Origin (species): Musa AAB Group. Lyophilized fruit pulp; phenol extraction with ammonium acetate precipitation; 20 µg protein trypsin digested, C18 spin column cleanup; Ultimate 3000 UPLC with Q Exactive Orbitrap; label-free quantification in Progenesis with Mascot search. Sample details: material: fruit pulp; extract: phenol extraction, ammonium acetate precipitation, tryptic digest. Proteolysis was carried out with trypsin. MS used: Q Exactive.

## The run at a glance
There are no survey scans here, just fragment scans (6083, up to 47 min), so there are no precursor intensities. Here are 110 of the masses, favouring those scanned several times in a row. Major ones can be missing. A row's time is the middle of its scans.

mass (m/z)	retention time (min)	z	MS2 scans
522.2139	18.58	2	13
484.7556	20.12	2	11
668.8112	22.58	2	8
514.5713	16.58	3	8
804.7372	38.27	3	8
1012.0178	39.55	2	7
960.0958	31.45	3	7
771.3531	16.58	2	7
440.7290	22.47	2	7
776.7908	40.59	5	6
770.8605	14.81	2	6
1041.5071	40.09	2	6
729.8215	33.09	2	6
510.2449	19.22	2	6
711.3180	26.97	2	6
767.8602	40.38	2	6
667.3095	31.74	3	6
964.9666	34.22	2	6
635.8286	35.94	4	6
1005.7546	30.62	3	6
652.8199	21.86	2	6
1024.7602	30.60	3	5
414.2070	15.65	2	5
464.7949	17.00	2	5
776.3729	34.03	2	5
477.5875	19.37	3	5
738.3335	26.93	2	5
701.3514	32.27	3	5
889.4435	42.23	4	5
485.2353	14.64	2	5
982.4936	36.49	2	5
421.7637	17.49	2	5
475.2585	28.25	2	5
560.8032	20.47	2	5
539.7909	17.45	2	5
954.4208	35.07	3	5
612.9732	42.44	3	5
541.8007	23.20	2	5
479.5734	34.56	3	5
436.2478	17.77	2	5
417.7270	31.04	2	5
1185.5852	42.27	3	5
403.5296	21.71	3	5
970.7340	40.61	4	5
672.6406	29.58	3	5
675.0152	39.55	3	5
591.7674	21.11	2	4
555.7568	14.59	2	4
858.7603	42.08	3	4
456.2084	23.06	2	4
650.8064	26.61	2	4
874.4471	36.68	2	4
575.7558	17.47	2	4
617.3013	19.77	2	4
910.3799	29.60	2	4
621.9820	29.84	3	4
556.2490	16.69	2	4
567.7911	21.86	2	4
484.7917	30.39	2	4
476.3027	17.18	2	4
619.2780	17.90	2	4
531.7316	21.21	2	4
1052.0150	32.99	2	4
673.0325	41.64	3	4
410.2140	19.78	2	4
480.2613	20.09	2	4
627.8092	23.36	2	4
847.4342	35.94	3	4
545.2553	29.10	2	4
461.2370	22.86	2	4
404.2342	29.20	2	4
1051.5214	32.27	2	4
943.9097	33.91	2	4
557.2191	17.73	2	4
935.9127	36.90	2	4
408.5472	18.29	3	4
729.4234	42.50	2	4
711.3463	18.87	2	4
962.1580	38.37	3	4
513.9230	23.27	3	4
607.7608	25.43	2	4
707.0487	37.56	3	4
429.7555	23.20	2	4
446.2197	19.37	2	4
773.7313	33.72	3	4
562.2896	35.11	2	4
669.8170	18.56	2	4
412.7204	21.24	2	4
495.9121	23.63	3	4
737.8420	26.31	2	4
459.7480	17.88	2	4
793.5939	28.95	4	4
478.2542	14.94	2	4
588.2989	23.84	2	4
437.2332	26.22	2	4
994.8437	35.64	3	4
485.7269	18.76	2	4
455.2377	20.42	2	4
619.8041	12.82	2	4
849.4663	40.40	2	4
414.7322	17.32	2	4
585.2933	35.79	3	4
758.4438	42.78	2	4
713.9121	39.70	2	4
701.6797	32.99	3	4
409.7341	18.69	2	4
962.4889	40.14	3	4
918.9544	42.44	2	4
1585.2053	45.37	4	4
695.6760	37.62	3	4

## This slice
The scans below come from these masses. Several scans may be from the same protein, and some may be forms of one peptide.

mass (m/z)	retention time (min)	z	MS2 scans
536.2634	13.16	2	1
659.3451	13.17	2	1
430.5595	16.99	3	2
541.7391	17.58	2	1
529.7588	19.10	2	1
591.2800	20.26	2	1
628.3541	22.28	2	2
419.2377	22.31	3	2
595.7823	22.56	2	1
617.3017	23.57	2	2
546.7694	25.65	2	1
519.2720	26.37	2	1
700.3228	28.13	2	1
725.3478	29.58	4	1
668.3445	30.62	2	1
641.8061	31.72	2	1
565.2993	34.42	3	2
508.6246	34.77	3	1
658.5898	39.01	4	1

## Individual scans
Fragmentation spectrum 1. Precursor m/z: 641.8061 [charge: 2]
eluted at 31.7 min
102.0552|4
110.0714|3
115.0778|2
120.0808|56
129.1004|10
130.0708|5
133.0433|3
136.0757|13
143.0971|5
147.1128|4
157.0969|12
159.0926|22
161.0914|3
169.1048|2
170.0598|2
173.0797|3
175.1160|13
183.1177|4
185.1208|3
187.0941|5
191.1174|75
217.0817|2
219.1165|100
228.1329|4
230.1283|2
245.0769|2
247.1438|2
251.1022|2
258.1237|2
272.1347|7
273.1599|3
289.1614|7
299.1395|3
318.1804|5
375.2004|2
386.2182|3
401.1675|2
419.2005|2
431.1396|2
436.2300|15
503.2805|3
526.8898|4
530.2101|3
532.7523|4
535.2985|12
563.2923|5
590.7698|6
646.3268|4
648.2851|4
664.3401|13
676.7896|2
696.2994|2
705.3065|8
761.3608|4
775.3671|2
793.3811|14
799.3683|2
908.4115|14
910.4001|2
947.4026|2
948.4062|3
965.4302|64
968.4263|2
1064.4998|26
Sequence: AFVGDEEVFNR (99%)
Interpreted peaks:
102.0552	immonium E
120.0808	immonium F
129.1004	int. VG-CO
157.0969	int. VG
175.1160	y1
191.1174	a2
217.0817	int. DE-CO
245.0769	int. DE
247.1438	int. FV
272.1347	y2-NH3
289.1614	y2
318.1804	b3
375.2004	b4
401.1675	int. VGDE
419.2005	y3-NH3
431.1396	int. GDEE
436.2300	y3
532.7523	y9^2
535.2985	y4
646.3268	y5-H2O
664.3401	y5
775.3671	y6-H2O
793.3811	y6
908.4115	y7
948.4062	y8-NH3
965.4302	y8
1064.4998	y9

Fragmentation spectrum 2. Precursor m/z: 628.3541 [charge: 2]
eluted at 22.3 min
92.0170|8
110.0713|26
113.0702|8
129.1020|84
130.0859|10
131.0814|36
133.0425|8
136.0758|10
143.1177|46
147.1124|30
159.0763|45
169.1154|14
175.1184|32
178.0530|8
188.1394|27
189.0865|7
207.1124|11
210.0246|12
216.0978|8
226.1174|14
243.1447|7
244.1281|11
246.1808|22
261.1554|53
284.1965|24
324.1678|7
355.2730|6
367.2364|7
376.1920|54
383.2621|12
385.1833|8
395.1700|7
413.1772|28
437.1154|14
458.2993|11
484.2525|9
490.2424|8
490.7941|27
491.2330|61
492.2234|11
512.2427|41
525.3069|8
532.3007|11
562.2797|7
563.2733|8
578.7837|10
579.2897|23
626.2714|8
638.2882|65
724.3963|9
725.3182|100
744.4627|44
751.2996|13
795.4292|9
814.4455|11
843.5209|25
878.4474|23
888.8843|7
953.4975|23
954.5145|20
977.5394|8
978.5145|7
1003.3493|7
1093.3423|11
Sequence: STSHVVLATVNK (99%)
Interpreted peaks:
110.0713	immonium H
129.1020	y1-H2O
130.0859	y1-NH3
147.1124	y1
189.0865	b2
243.1447	y2-H2O
244.1281	y2-NH3
261.1554	y2
284.1965	int. VLA
324.1678	int. SHV
383.2621	int. VVLA
385.1833	a4
395.1700	b4-H2O
413.1772	b4
484.2525	a5
490.7941	y9^2
512.2427	b5
525.3069	y10-H2O^2
532.3007	y5
724.3963	b7
744.4627	y7
795.4292	b8
843.5209	y8
977.5394	b10-H2O

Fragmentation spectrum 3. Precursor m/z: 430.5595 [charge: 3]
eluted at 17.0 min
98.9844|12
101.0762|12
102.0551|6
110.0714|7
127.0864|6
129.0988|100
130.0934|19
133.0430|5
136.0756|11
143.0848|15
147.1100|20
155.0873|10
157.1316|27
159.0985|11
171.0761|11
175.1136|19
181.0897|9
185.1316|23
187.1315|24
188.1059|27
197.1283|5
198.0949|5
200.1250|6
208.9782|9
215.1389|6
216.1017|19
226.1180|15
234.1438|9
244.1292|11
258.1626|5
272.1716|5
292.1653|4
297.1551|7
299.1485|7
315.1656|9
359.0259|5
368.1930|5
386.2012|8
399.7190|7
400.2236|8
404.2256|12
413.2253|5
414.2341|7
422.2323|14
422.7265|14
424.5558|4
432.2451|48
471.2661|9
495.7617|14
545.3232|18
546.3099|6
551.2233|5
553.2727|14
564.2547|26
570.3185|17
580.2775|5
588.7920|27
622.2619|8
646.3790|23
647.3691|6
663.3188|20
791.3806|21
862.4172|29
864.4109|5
Sequence: LADKAQVC[+57.0215]TQR (99%)
Interpreted peaks:
133.0430	immonium C(cam)
157.1316	a2
315.1656	int. ADK
386.2012	int. ADKA
404.2256	y3
424.5558	p-H2O^3
495.7617	y8^2
553.2727	y9^2
564.2547	y4
580.2775	y10-NH3^2
588.7920	y10^2
663.3188	y5
791.3806	y6
862.4172	y7

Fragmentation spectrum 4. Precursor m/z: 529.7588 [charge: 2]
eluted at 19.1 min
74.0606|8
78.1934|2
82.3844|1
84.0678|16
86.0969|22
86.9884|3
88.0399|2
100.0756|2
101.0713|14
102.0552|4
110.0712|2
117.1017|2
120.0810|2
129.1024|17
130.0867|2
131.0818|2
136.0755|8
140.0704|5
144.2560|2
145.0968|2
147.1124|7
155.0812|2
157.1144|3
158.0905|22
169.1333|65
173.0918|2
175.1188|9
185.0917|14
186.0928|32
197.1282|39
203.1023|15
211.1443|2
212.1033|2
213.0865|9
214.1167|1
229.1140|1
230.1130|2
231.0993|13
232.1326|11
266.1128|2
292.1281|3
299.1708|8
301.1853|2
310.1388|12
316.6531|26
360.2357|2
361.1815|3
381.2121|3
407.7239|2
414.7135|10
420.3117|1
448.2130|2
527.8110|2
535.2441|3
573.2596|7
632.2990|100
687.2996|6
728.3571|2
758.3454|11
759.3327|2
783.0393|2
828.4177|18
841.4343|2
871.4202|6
Sequence: ETPVPSSEGR (99%)
Interpreted peaks:
74.0606	immonium T
102.0552	a1
158.0905	y1-NH3
169.1333	int. PV-CO
175.1188	y1
185.0917	int. PS
197.1282	int. PV
203.1023	a2
213.0865	b2-H2O
231.0993	b2
310.1388	b3-H2O
316.6531	y6^2
361.1815	y3
381.2121	int. PVPS
414.7135	y8^2
448.2130	y4
535.2441	y5
632.2990	y6
828.4177	y8

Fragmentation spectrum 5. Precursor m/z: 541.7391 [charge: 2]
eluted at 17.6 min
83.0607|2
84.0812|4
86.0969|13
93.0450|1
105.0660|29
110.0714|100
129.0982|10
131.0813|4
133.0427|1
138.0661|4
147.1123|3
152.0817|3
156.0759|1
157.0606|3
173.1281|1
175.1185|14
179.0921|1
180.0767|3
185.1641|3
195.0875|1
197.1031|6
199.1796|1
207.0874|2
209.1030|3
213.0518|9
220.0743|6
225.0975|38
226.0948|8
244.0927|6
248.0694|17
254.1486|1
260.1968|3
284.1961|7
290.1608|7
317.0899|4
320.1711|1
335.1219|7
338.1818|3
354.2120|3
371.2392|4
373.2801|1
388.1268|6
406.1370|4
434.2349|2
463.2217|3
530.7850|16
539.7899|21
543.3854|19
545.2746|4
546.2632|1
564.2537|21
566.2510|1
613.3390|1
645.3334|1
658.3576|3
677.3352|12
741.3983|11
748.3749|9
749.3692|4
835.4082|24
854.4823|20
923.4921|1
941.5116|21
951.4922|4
Sequence: SC[+57.0215]SAITQC[+57.0215]R (99%)
Interpreted peaks:
86.0969	immonium L/I
133.0427	immonium C(cam)
175.1185	y1
220.0743	a2
248.0694	b2
317.0899	b3-H2O
388.1268	b4-H2O
406.1370	b4
564.2537	y4
677.3352	y5
748.3749	y6
835.4082	y7

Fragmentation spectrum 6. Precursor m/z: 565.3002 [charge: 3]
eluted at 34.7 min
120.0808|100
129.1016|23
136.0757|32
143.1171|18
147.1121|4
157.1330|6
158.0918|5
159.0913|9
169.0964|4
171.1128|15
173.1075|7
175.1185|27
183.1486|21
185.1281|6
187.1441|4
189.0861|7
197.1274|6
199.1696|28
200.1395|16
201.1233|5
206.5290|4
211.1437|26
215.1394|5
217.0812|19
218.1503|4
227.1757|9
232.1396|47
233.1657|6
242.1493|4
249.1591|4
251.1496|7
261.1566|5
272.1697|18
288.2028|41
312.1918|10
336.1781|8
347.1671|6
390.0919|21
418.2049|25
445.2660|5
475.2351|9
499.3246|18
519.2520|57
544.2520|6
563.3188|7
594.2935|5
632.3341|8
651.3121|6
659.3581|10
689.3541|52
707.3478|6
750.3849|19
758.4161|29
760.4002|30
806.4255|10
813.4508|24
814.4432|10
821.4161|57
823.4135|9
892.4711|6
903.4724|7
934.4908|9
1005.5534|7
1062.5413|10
Sequence: IDDHIGVAIAGLTADGR (99%)
Interpreted peaks:
158.0918	y1-NH3
175.1185	y1
201.1233	a2
232.1396	y2
242.1493	int. IAG
336.1781	y7-H2O^2
347.1671	y3
418.2049	y4
519.2520	y5
594.2935	b5
632.3341	y6
651.3121	b6
689.3541	y7
750.3849	b7
760.4002	y8
821.4161	b8
934.4908	b9
1005.5534	b10
1062.5413	b11

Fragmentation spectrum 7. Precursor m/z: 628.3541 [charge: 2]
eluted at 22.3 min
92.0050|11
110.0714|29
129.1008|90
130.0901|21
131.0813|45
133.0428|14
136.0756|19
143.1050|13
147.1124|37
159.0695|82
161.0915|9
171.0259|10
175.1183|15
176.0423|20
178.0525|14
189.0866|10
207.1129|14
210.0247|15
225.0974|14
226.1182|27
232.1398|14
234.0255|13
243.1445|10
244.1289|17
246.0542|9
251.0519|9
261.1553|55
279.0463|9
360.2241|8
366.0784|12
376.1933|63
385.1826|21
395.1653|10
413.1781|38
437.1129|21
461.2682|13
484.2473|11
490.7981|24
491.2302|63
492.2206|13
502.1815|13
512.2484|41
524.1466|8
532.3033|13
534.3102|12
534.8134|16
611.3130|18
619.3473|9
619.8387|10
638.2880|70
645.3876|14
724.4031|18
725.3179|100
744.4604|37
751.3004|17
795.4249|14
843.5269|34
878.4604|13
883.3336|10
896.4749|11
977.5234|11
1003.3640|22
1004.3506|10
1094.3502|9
Same precursor as scan 2 and at about the same time. The peaks in common include scan 2's b7, b8, y1, y2, y5, y7, y8 and y9^2.
Sequence: STSHVVLATVNK (99%)
Interpreted peaks:
110.0714	immonium H
129.1008	y1-H2O
147.1124	y1
161.0915	a2
189.0866	b2
243.1445	y2-H2O
244.1289	y2-NH3
261.1553	y2
360.2241	y3
385.1826	a4
395.1653	b4-H2O
413.1781	b4
461.2682	y4
484.2473	a5
490.7981	y9^2
512.2484	b5
532.3033	y5
534.3102	y10^2
534.8134	y10^2 13C
611.3130	b6
619.3473	p-H2O^2
619.8387	p-NH3^2
645.3876	y6
724.4031	b7
744.4604	y7
795.4249	b8
843.5269	y8
878.4604	b9-H2O
896.4749	b9
977.5234	b10-H2O

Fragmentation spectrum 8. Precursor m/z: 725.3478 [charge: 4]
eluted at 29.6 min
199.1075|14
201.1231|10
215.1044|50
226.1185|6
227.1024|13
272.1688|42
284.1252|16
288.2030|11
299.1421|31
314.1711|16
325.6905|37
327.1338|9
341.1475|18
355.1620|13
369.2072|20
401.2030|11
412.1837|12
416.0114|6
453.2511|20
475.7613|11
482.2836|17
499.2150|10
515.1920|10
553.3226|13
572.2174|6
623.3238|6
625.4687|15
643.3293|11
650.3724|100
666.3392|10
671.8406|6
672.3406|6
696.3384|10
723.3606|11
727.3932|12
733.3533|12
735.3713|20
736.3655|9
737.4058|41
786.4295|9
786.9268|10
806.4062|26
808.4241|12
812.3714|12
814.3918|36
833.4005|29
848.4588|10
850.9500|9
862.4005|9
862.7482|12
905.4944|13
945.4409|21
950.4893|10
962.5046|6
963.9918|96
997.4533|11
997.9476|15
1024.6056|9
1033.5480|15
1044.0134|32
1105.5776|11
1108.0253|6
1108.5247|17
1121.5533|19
Sequence: VDVSGPEQC[+57.0215]PEEGRLPDAGPASPAGHLR (99%)
Interpreted peaks:
199.1075	int. PE-CO
215.1044	b2
226.1185	int. AGP
227.1024	int. PE
284.1252	int. GPE
288.2030	y2
314.1711	b3
325.6905	y6^2
341.1475	int. PDAG
355.1620	int. PEQ
369.2072	y7^2
401.2030	b4
412.1837	int. GPEQ
453.2511	y9^2
482.2836	y4
515.1920	int. PEQC[+57.0215]
553.3226	y5
623.3238	y13^2
650.3724	y6
696.3384	y20^3
737.4058	y7
786.4295	y16^2
786.9268	y16^2 13C
812.3714	b8
814.3918	y23^3
833.4005	y24^3
850.9500	y17^2
862.4005	y25^3
905.4944	y9
962.5046	y10
963.9918	y19^2
997.4533	b19^2
997.9476	b19^2 13C
1033.5480	y11
1044.0134	y20^2
1108.0253	y21^2

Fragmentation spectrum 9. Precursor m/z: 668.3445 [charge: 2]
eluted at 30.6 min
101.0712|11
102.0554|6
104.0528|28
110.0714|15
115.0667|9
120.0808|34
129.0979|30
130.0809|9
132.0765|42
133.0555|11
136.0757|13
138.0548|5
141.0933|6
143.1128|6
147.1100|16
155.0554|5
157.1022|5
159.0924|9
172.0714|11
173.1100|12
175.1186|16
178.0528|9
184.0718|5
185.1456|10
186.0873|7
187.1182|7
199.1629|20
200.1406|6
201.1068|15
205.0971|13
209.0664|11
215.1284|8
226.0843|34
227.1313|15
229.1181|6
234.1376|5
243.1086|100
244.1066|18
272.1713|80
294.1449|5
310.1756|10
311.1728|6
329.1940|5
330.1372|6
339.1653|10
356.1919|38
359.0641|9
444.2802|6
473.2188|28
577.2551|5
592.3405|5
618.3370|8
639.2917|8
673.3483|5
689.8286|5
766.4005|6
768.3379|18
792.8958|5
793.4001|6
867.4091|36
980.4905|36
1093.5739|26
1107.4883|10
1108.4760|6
Sequence: NQIIVEAEEYK (99%)
Interpreted peaks:
101.0712	immonium Q
102.0554	immonium E
136.0757	immonium Y
147.1100	y1
226.0843	b2-NH3
243.1086	b2
310.1756	y2
339.1653	b3-NH3
356.1919	b3
639.2917	y5
768.3379	y6
867.4091	y7
980.4905	y8
1093.5739	y9

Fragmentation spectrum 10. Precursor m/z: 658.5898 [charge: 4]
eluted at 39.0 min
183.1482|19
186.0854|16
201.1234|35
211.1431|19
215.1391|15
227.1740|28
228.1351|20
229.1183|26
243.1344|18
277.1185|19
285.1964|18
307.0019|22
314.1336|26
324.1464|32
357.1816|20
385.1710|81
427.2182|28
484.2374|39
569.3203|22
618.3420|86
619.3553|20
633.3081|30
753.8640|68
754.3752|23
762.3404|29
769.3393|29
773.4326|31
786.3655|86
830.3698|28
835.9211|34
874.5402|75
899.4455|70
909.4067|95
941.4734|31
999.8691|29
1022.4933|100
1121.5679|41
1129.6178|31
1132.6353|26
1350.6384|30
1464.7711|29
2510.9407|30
Sequence: QGKDEDLLILPTDAVLFEDSHFK with an M+1 precursor (90%)
Interpreted peaks:
186.0854	b2
314.1336	int. PTD
385.1710	b7-NH3^2
427.2182	int. LPTD
484.2374	int. PTDAV
633.3081	y5
762.3404	y6
769.3393	b7-NH3
786.3655	b7
899.4455	b8
909.4067	y7
1022.4933	y8
1121.5679	y9

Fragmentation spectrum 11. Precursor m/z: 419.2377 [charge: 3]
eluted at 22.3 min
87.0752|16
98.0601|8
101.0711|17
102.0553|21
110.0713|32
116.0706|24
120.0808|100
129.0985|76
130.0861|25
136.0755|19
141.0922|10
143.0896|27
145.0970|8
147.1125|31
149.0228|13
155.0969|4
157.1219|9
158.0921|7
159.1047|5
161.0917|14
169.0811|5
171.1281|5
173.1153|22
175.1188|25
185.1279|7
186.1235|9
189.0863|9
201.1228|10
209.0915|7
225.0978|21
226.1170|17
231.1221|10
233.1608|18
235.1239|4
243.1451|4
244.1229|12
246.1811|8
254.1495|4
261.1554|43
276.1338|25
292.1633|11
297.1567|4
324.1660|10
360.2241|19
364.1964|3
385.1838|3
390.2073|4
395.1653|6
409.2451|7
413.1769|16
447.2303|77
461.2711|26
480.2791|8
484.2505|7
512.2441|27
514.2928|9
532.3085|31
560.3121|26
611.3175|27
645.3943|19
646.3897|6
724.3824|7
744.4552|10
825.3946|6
Same neutral mass as scan 2, at another charge and at about the same time. Recurring here: that scan's b2, b4, b5, y1, y2, y5 and y7.
Sequence: STSHVVLATVNK (99%)
Interpreted peaks:
110.0713	immonium H
130.0861	y1-NH3
147.1125	y1
161.0917	a2
189.0863	b2
243.1451	y2-H2O
261.1554	y2
297.1567	b6-H2O^2
324.1660	int. SHV
360.2241	y3
385.1838	a4
395.1653	b4-H2O
413.1769	b4
461.2711	y4
484.2505	a5
512.2441	b5
514.2928	y5-H2O
532.3085	y5
611.3175	b6
645.3943	y6
744.4552	y7

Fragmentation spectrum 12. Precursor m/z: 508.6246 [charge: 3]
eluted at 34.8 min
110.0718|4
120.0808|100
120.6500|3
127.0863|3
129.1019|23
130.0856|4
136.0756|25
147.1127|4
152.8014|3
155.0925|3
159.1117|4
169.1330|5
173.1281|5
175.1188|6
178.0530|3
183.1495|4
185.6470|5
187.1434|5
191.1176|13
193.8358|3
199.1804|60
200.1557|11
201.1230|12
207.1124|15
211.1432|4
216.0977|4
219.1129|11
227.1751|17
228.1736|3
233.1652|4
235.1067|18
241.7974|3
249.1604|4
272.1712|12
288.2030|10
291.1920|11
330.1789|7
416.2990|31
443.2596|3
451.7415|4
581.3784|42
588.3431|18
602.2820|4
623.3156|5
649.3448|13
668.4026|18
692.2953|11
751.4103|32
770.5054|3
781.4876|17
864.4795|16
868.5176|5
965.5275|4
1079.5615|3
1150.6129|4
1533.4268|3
Sequence: LLFANTLYGDLRK (99%)
Interpreted peaks:
120.0808	immonium F
129.1019	y1-H2O
130.0856	y1-NH3
136.0756	immonium Y
147.1127	y1
191.1176	int. FA-CO
199.1804	a2
216.0977	int. NT
219.1129	int. FA
227.1751	b2
416.2990	y3
588.3431	y5
649.3448	y11^2
751.4103	y6
864.4795	y7
965.5275	y8
1079.5615	y9
1150.6129	y10

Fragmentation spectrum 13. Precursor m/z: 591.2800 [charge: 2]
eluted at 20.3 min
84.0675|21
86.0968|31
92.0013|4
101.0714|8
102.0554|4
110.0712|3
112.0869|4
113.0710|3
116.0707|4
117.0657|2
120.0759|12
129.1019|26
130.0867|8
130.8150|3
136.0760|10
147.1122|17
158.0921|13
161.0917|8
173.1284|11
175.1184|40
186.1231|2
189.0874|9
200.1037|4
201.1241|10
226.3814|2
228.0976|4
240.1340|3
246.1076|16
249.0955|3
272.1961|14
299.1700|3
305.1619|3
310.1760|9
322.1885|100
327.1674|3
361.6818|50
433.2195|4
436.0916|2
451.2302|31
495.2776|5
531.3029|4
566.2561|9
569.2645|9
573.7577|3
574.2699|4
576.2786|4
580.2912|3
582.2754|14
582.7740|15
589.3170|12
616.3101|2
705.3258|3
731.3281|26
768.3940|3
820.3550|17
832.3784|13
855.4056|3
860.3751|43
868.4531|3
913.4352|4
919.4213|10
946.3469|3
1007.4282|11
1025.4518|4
Sequence: SGTVDRDEFR (90%)
Interpreted peaks:
102.0554	immonium E
112.0869	immonium R-NH3
117.0657	a2
158.0921	y1-NH3
173.1284	int. TV-CO
175.1184	y1
201.1241	int. TV
228.0976	b3-H2O
246.1076	b3
305.1619	y2-NH3
322.1885	y2
327.1674	b4-H2O
361.6818	y5^2
433.2195	y3-H2O
451.2302	y3
566.2561	y4
582.2754	p-H2O^2
582.7740	p-NH3^2
616.3101	b6
705.3258	y5-NH3
731.3281	b7
820.3550	y6-NH3
832.3784	a8
860.3751	b8
919.4213	y7-NH3
1007.4282	b9

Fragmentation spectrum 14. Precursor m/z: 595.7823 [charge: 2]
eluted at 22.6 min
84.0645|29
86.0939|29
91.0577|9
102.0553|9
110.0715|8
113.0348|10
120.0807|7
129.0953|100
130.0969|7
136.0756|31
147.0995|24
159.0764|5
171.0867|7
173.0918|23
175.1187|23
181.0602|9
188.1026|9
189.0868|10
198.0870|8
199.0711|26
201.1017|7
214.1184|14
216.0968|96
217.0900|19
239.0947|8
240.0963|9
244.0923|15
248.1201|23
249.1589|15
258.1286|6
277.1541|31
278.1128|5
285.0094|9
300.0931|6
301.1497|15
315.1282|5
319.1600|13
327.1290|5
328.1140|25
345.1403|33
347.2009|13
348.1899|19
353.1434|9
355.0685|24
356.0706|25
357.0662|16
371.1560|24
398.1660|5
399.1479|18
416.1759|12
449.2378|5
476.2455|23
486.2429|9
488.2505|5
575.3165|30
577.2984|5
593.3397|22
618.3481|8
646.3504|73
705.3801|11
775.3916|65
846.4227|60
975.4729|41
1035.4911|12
Sequence: TNEAEAVETAR (90%)
Interpreted peaks:
102.0553	immonium E
173.0918	int. TA
175.1187	y1
188.1026	a2
198.0870	b2-H2O
199.0711	b2-NH3
216.0968	b2
244.0923	int. NE
315.1282	int. NEA
327.1290	b3-H2O
328.1140	b3-NH3
345.1403	b3
347.2009	y3
398.1660	b4-H2O
399.1479	b4-NH3
416.1759	b4
476.2455	y4
575.3165	y5
646.3504	y6
775.3916	y7
846.4227	y8
975.4729	y9

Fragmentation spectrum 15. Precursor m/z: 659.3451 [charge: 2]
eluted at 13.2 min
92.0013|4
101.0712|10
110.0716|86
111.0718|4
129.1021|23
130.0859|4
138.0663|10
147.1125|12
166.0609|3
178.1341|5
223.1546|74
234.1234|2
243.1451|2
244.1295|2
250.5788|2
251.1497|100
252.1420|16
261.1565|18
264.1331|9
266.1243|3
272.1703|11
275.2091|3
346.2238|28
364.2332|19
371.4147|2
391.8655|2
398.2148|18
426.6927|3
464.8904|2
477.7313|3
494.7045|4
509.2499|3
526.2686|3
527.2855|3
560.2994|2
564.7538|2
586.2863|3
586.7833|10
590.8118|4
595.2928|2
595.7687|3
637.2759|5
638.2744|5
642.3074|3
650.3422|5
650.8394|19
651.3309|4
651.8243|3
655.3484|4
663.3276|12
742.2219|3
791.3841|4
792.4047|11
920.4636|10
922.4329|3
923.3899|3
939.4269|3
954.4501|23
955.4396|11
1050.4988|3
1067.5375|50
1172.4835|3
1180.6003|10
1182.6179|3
Sequence: HLIYQHQHNK (99%)
Interpreted peaks:
101.0712	immonium Q
110.0716	immonium H
129.1021	y1-H2O
130.0859	y1-NH3
147.1125	y1
223.1546	a2
243.1451	y2-H2O
244.1295	y2-NH3
251.1497	b2
261.1565	y2
266.1243	int. QH
346.2238	b3-H2O
364.2332	b3
398.2148	y3
477.7313	y7^2
509.2499	y4-NH3
526.2686	y4
586.2863	b9^2
590.8118	y9^2
650.3422	p-H2O^2
650.8394	p-NH3^2
655.3484	b5
663.3276	y5
791.3841	y6
792.4047	b6
920.4636	b7
954.4501	y7
1050.4988	y8-NH3
1067.5375	y8
1180.6003	y9

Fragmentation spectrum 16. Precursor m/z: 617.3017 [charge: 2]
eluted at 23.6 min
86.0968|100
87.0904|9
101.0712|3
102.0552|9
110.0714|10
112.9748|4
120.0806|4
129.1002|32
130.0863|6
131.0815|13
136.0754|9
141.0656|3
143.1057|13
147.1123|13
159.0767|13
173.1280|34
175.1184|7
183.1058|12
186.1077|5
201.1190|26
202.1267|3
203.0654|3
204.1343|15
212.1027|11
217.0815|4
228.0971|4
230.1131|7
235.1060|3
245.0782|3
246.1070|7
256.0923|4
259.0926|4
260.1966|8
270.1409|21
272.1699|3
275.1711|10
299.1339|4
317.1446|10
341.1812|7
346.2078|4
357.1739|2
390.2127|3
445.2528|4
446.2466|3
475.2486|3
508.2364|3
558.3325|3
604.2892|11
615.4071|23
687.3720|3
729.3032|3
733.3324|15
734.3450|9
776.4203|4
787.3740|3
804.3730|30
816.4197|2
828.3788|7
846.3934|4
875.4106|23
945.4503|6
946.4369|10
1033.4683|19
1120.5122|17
Sequence: ISSAAAEEEAAGK (99%)
Interpreted peaks:
86.0968	immonium L/I
102.0552	immonium E
129.1002	y1-H2O
130.0863	y1-NH3
131.0815	int. SA-CO
141.0656	int. SA-H2O
147.1123	y1
159.0767	int. SA
173.1280	a2
204.1343	y2
212.1027	int. SAA-H2O
228.0971	int. SSA-H2O
230.1131	int. SAA
246.1070	int. SSA
259.0926	int. EE
270.1409	b3-H2O
275.1711	y3
317.1446	int. SSAA
341.1812	b4-H2O
346.2078	y4
475.2486	y5
508.2364	y11-H2O^2
604.2892	y6
733.3324	y7
804.3730	y8
875.4106	y9
946.4369	y10
1033.4683	y11
1120.5122	y12

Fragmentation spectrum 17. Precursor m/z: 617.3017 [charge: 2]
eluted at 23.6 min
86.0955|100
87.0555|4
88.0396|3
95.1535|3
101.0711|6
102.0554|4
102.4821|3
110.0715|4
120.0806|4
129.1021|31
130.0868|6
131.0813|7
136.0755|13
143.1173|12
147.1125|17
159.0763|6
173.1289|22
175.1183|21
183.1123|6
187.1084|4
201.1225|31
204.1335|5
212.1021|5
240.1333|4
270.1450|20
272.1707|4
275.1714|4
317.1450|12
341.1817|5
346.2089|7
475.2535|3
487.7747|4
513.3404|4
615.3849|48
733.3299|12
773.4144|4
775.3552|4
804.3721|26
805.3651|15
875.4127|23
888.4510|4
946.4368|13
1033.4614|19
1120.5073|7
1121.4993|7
Same precursor as scan 16 and at about the same time. Shared peaks include scan 16's y4, y5, y7, y8, y9, y10, y11 and y12.
Sequence: ISSAAAEEEAAGK (99%)
Interpreted peaks:
86.0955	immonium L/I
102.0554	immonium E
129.1021	y1-H2O
130.0868	y1-NH3
131.0813	int. SA-CO
147.1125	y1
159.0763	int. SA
173.1289	a2
183.1123	b2-H2O
187.1084	y2-NH3
201.1225	b2
204.1335	y2
270.1450	b3-H2O
275.1714	y3
317.1450	int. SSAA
341.1817	b4-H2O
346.2089	y4
475.2535	y5
733.3299	y7
804.3721	y8
875.4127	y9
946.4368	y10
1033.4614	y11
1120.5073	y12

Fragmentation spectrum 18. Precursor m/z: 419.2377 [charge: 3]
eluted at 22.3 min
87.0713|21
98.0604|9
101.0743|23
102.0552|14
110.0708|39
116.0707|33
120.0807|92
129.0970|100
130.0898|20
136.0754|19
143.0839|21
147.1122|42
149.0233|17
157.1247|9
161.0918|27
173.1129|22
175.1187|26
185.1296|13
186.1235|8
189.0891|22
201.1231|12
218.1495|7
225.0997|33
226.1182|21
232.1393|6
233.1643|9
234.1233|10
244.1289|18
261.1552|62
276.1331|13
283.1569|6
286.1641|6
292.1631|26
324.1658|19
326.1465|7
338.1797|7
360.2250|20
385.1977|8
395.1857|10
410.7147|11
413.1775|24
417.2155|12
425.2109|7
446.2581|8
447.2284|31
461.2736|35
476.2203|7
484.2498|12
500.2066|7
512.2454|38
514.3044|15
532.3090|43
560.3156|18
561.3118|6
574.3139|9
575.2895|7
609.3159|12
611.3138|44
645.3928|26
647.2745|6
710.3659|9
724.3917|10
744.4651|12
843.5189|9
Same precursor as scan 11 and at about the same time. Shared peaks include scan 11's b6, y1, y2, y3, y4, y5, y6 and y7.
Sequence: STSHVVLATVNK (99%)
Interpreted peaks:
110.0708	immonium H
147.1122	y1
161.0918	a2
189.0891	b2
244.1289	y2-NH3
261.1552	y2
324.1658	int. SHV
326.1465	int. TSH
360.2250	y3
413.1775	b4
425.2109	int. TSHV
461.2736	y4
484.2498	a5
512.2454	b5
514.3044	y5-H2O
532.3090	y5
611.3138	b6
645.3928	y6
724.3917	b7
744.4651	y7
843.5189	y8

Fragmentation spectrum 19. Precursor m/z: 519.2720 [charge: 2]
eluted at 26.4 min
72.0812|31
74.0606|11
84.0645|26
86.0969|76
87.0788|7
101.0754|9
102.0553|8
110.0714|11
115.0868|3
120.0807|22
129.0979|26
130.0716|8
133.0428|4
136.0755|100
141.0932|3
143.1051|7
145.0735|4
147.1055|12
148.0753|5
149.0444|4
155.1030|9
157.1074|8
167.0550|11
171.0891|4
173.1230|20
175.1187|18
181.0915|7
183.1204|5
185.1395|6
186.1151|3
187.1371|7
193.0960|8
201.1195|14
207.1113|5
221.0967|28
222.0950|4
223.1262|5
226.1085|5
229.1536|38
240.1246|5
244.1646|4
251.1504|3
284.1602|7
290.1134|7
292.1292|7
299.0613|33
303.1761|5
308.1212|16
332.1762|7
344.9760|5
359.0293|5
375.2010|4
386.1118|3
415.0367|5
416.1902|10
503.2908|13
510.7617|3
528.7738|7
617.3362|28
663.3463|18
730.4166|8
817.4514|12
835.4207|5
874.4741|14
Sequence: YGSLNSLQR (99%)
Interpreted peaks:
86.0969	immonium L/I
136.0755	immonium Y
157.1074	y1-H2O
175.1187	y1
193.0960	a2
290.1134	b3-H2O
303.1761	y2
308.1212	b3
503.2908	y4
510.7617	p-NH3^2
617.3362	y5
730.4166	y6
817.4514	y7
874.4741	y8

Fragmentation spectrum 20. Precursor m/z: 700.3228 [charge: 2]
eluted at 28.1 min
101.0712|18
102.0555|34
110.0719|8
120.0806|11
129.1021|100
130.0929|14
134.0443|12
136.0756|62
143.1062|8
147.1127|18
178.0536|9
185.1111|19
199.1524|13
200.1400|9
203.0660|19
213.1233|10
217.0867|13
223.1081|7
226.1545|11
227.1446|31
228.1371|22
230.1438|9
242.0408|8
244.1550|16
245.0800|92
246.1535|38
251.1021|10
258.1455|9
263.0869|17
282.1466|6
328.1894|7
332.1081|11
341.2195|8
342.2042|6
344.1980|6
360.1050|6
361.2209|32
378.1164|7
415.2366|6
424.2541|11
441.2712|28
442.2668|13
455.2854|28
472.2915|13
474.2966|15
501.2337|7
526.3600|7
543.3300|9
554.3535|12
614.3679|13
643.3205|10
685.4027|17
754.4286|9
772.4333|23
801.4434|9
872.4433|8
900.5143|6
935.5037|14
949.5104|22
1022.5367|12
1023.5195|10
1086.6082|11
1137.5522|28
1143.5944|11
Sequence: KPFVAAASYSDED (99%)
Interpreted peaks:
102.0555	immonium E
120.0806	immonium F
134.0443	y1
136.0756	immonium Y
226.1545	b2
245.0800	y2-H2O
263.0869	y2
332.1081	int. SDE
344.1980	int. PFV
360.1050	y3-H2O
378.1164	y3
415.2366	int. PFVA
472.2915	b4
543.3300	b5
614.3679	b6
685.4027	b7
754.4286	b8-H2O
772.4333	b8
935.5037	b9
1022.5367	b10
1137.5522	b11

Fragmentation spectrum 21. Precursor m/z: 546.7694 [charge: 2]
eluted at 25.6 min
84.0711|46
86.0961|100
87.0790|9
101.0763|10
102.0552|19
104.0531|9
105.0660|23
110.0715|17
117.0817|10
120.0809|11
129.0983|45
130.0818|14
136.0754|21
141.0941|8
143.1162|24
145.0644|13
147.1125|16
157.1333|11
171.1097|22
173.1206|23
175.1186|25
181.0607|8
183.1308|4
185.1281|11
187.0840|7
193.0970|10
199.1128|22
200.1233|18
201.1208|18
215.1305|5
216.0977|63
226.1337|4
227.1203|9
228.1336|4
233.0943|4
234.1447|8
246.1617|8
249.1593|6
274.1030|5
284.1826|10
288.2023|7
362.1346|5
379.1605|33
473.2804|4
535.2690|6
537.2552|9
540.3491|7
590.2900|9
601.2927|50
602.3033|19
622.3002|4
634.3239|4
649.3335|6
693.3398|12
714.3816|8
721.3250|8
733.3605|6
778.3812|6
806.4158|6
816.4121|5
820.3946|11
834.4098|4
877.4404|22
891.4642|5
Sequence: SQYIPEEAR (98%)
Interpreted peaks:
86.0961	immonium L/I
102.0552	immonium E
136.0754	immonium Y
175.1186	y1
216.0977	b2
362.1346	b3-NH3
379.1605	b3
601.2927	y5
714.3816	y6
877.4404	y7

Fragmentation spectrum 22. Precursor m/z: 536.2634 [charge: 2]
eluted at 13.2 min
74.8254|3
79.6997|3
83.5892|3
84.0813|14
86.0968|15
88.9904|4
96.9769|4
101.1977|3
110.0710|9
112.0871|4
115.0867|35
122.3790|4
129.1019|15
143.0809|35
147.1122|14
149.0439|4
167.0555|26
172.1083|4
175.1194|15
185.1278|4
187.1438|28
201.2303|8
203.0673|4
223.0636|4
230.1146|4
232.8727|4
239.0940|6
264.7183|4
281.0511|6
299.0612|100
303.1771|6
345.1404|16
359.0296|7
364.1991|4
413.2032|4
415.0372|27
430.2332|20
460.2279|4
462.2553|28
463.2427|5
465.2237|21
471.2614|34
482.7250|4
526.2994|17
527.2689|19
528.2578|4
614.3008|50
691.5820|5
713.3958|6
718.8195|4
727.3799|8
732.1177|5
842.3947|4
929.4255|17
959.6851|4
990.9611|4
Sequence: AASDLSSHQR (99%)
Interpreted peaks:
86.0968	immonium L/I
110.0710	immonium H
112.0871	immonium R-NH3
115.0867	a2
143.0809	b2
175.1194	y1
230.1146	b3
303.1771	y2
345.1404	b4
364.1991	y6^2
413.2032	y7-NH3^2
465.2237	y8^2
527.2689	y4
614.3008	y5
727.3799	y6
929.4255	y8

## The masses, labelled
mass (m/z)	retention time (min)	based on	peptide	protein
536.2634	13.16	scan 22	AASDLSSHQR	Proteasome subunit alpha type (A0A804JEU2)
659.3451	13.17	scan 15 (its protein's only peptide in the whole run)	HLIYQHQHNK	Proteasome subunit beta (A0A804L822) (rests on one peptide)
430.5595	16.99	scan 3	LADKAQVC[+57.0215]TQR	Proteasome subunit alpha type (A0A804JEU2)
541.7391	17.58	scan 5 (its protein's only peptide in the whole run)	SC[+57.0215]SAITQC[+57.0215]R	(wild Malaysian banana) hypothetical protein (A0A804IG39) (rests on one peptide)
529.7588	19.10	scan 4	ETPVPSSEGR	a variant or close relative of Luminal-binding protein (A0A9E7KR24)
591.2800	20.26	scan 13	SGTVDRDEFR	(wild Malaysian banana) hypothetical protein (A0A804KXE7)
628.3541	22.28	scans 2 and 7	STSHVVLATVNK	Proteasome subunit alpha type (A0A804JEU2)
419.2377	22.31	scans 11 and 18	STSHVVLATVNK	Proteasome subunit alpha type (A0A804JEU2)
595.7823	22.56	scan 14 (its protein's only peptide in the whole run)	TNEAEAVETAR	(wild Malaysian banana) hypothetical protein (A0A8D7A7T4) (rests on one peptide)
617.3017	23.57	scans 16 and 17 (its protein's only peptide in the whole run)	ISSAAAEEEAAGK	(wild Malaysian banana) hypothetical protein (A0A804JF86) (rests on one peptide)
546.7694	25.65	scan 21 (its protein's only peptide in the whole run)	SQYIPEEAR	Molybdate-anion transporter (A0A8D7B2R4) (rests on one peptide)
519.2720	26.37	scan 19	YGSLNSLQR	(wild Malaysian banana) hypothetical protein (A0A8D7ABP7)
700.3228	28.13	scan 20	KPFVAAASYSDED	L-ascorbate peroxidase (A0A8D7AQI2)
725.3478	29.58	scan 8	VDVSGPEQC[+57.0215]PEEGRLPDAGPASPAGHLR	L-ascorbate peroxidase (A0A8D7AQI2)
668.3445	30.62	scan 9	NQIIVEAEEYK	Luminal-binding protein (A0A9E7KR24)
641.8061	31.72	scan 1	AFVGDEEVFNR	(wild Malaysian banana) hypothetical protein (A0A804KXE7)
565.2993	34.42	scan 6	IDDHIGVAIAGLTADGR	Proteasome subunit alpha type (A0A804JEU2)
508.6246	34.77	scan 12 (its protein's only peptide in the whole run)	LLFANTLYGDLRK	Probable bifunctional methylthioribulose-1-phosphate dehydratase/enolase-phosphatase E1 (A0A804JLT1) (rests on one peptide)
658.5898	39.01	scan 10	QGKDEDLLILPTDAVLFEDSHFK with an M+1 precursor	L-ascorbate peroxidase (A0A8D7AQI2)

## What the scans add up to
- Scans 1 and 13: 2 peptides of (wild Malaysian banana) hypothetical protein (GSMUA_320680.1, A0A804KXE7, Musa acuminata). These scans cover residues 24-34 and 97-106 of its 157 residues.
- Scans 2, 3, 6, 7, 11, 18 and 22: 4 peptides of Proteasome subunit alpha type (GSMUA_156630.1, A0A804JEU2, Musa acuminata). These scans cover residues 40-61, 66-82 and 112-122 of its 283 residues.
- Scans 4 and 9: 2 peptides of Luminal-binding protein (MUK42_12732, A0A9E7KR24, Musa troglodytarum) or of its close relatives.
- Scans 8, 10 and 20: 3 peptides of L-ascorbate peroxidase (GSMUA_319000.1, A0A8D7AQI2, Musa acuminata). These scans cover residues 199-226, 295-317 and 370-382 of its 382 residues.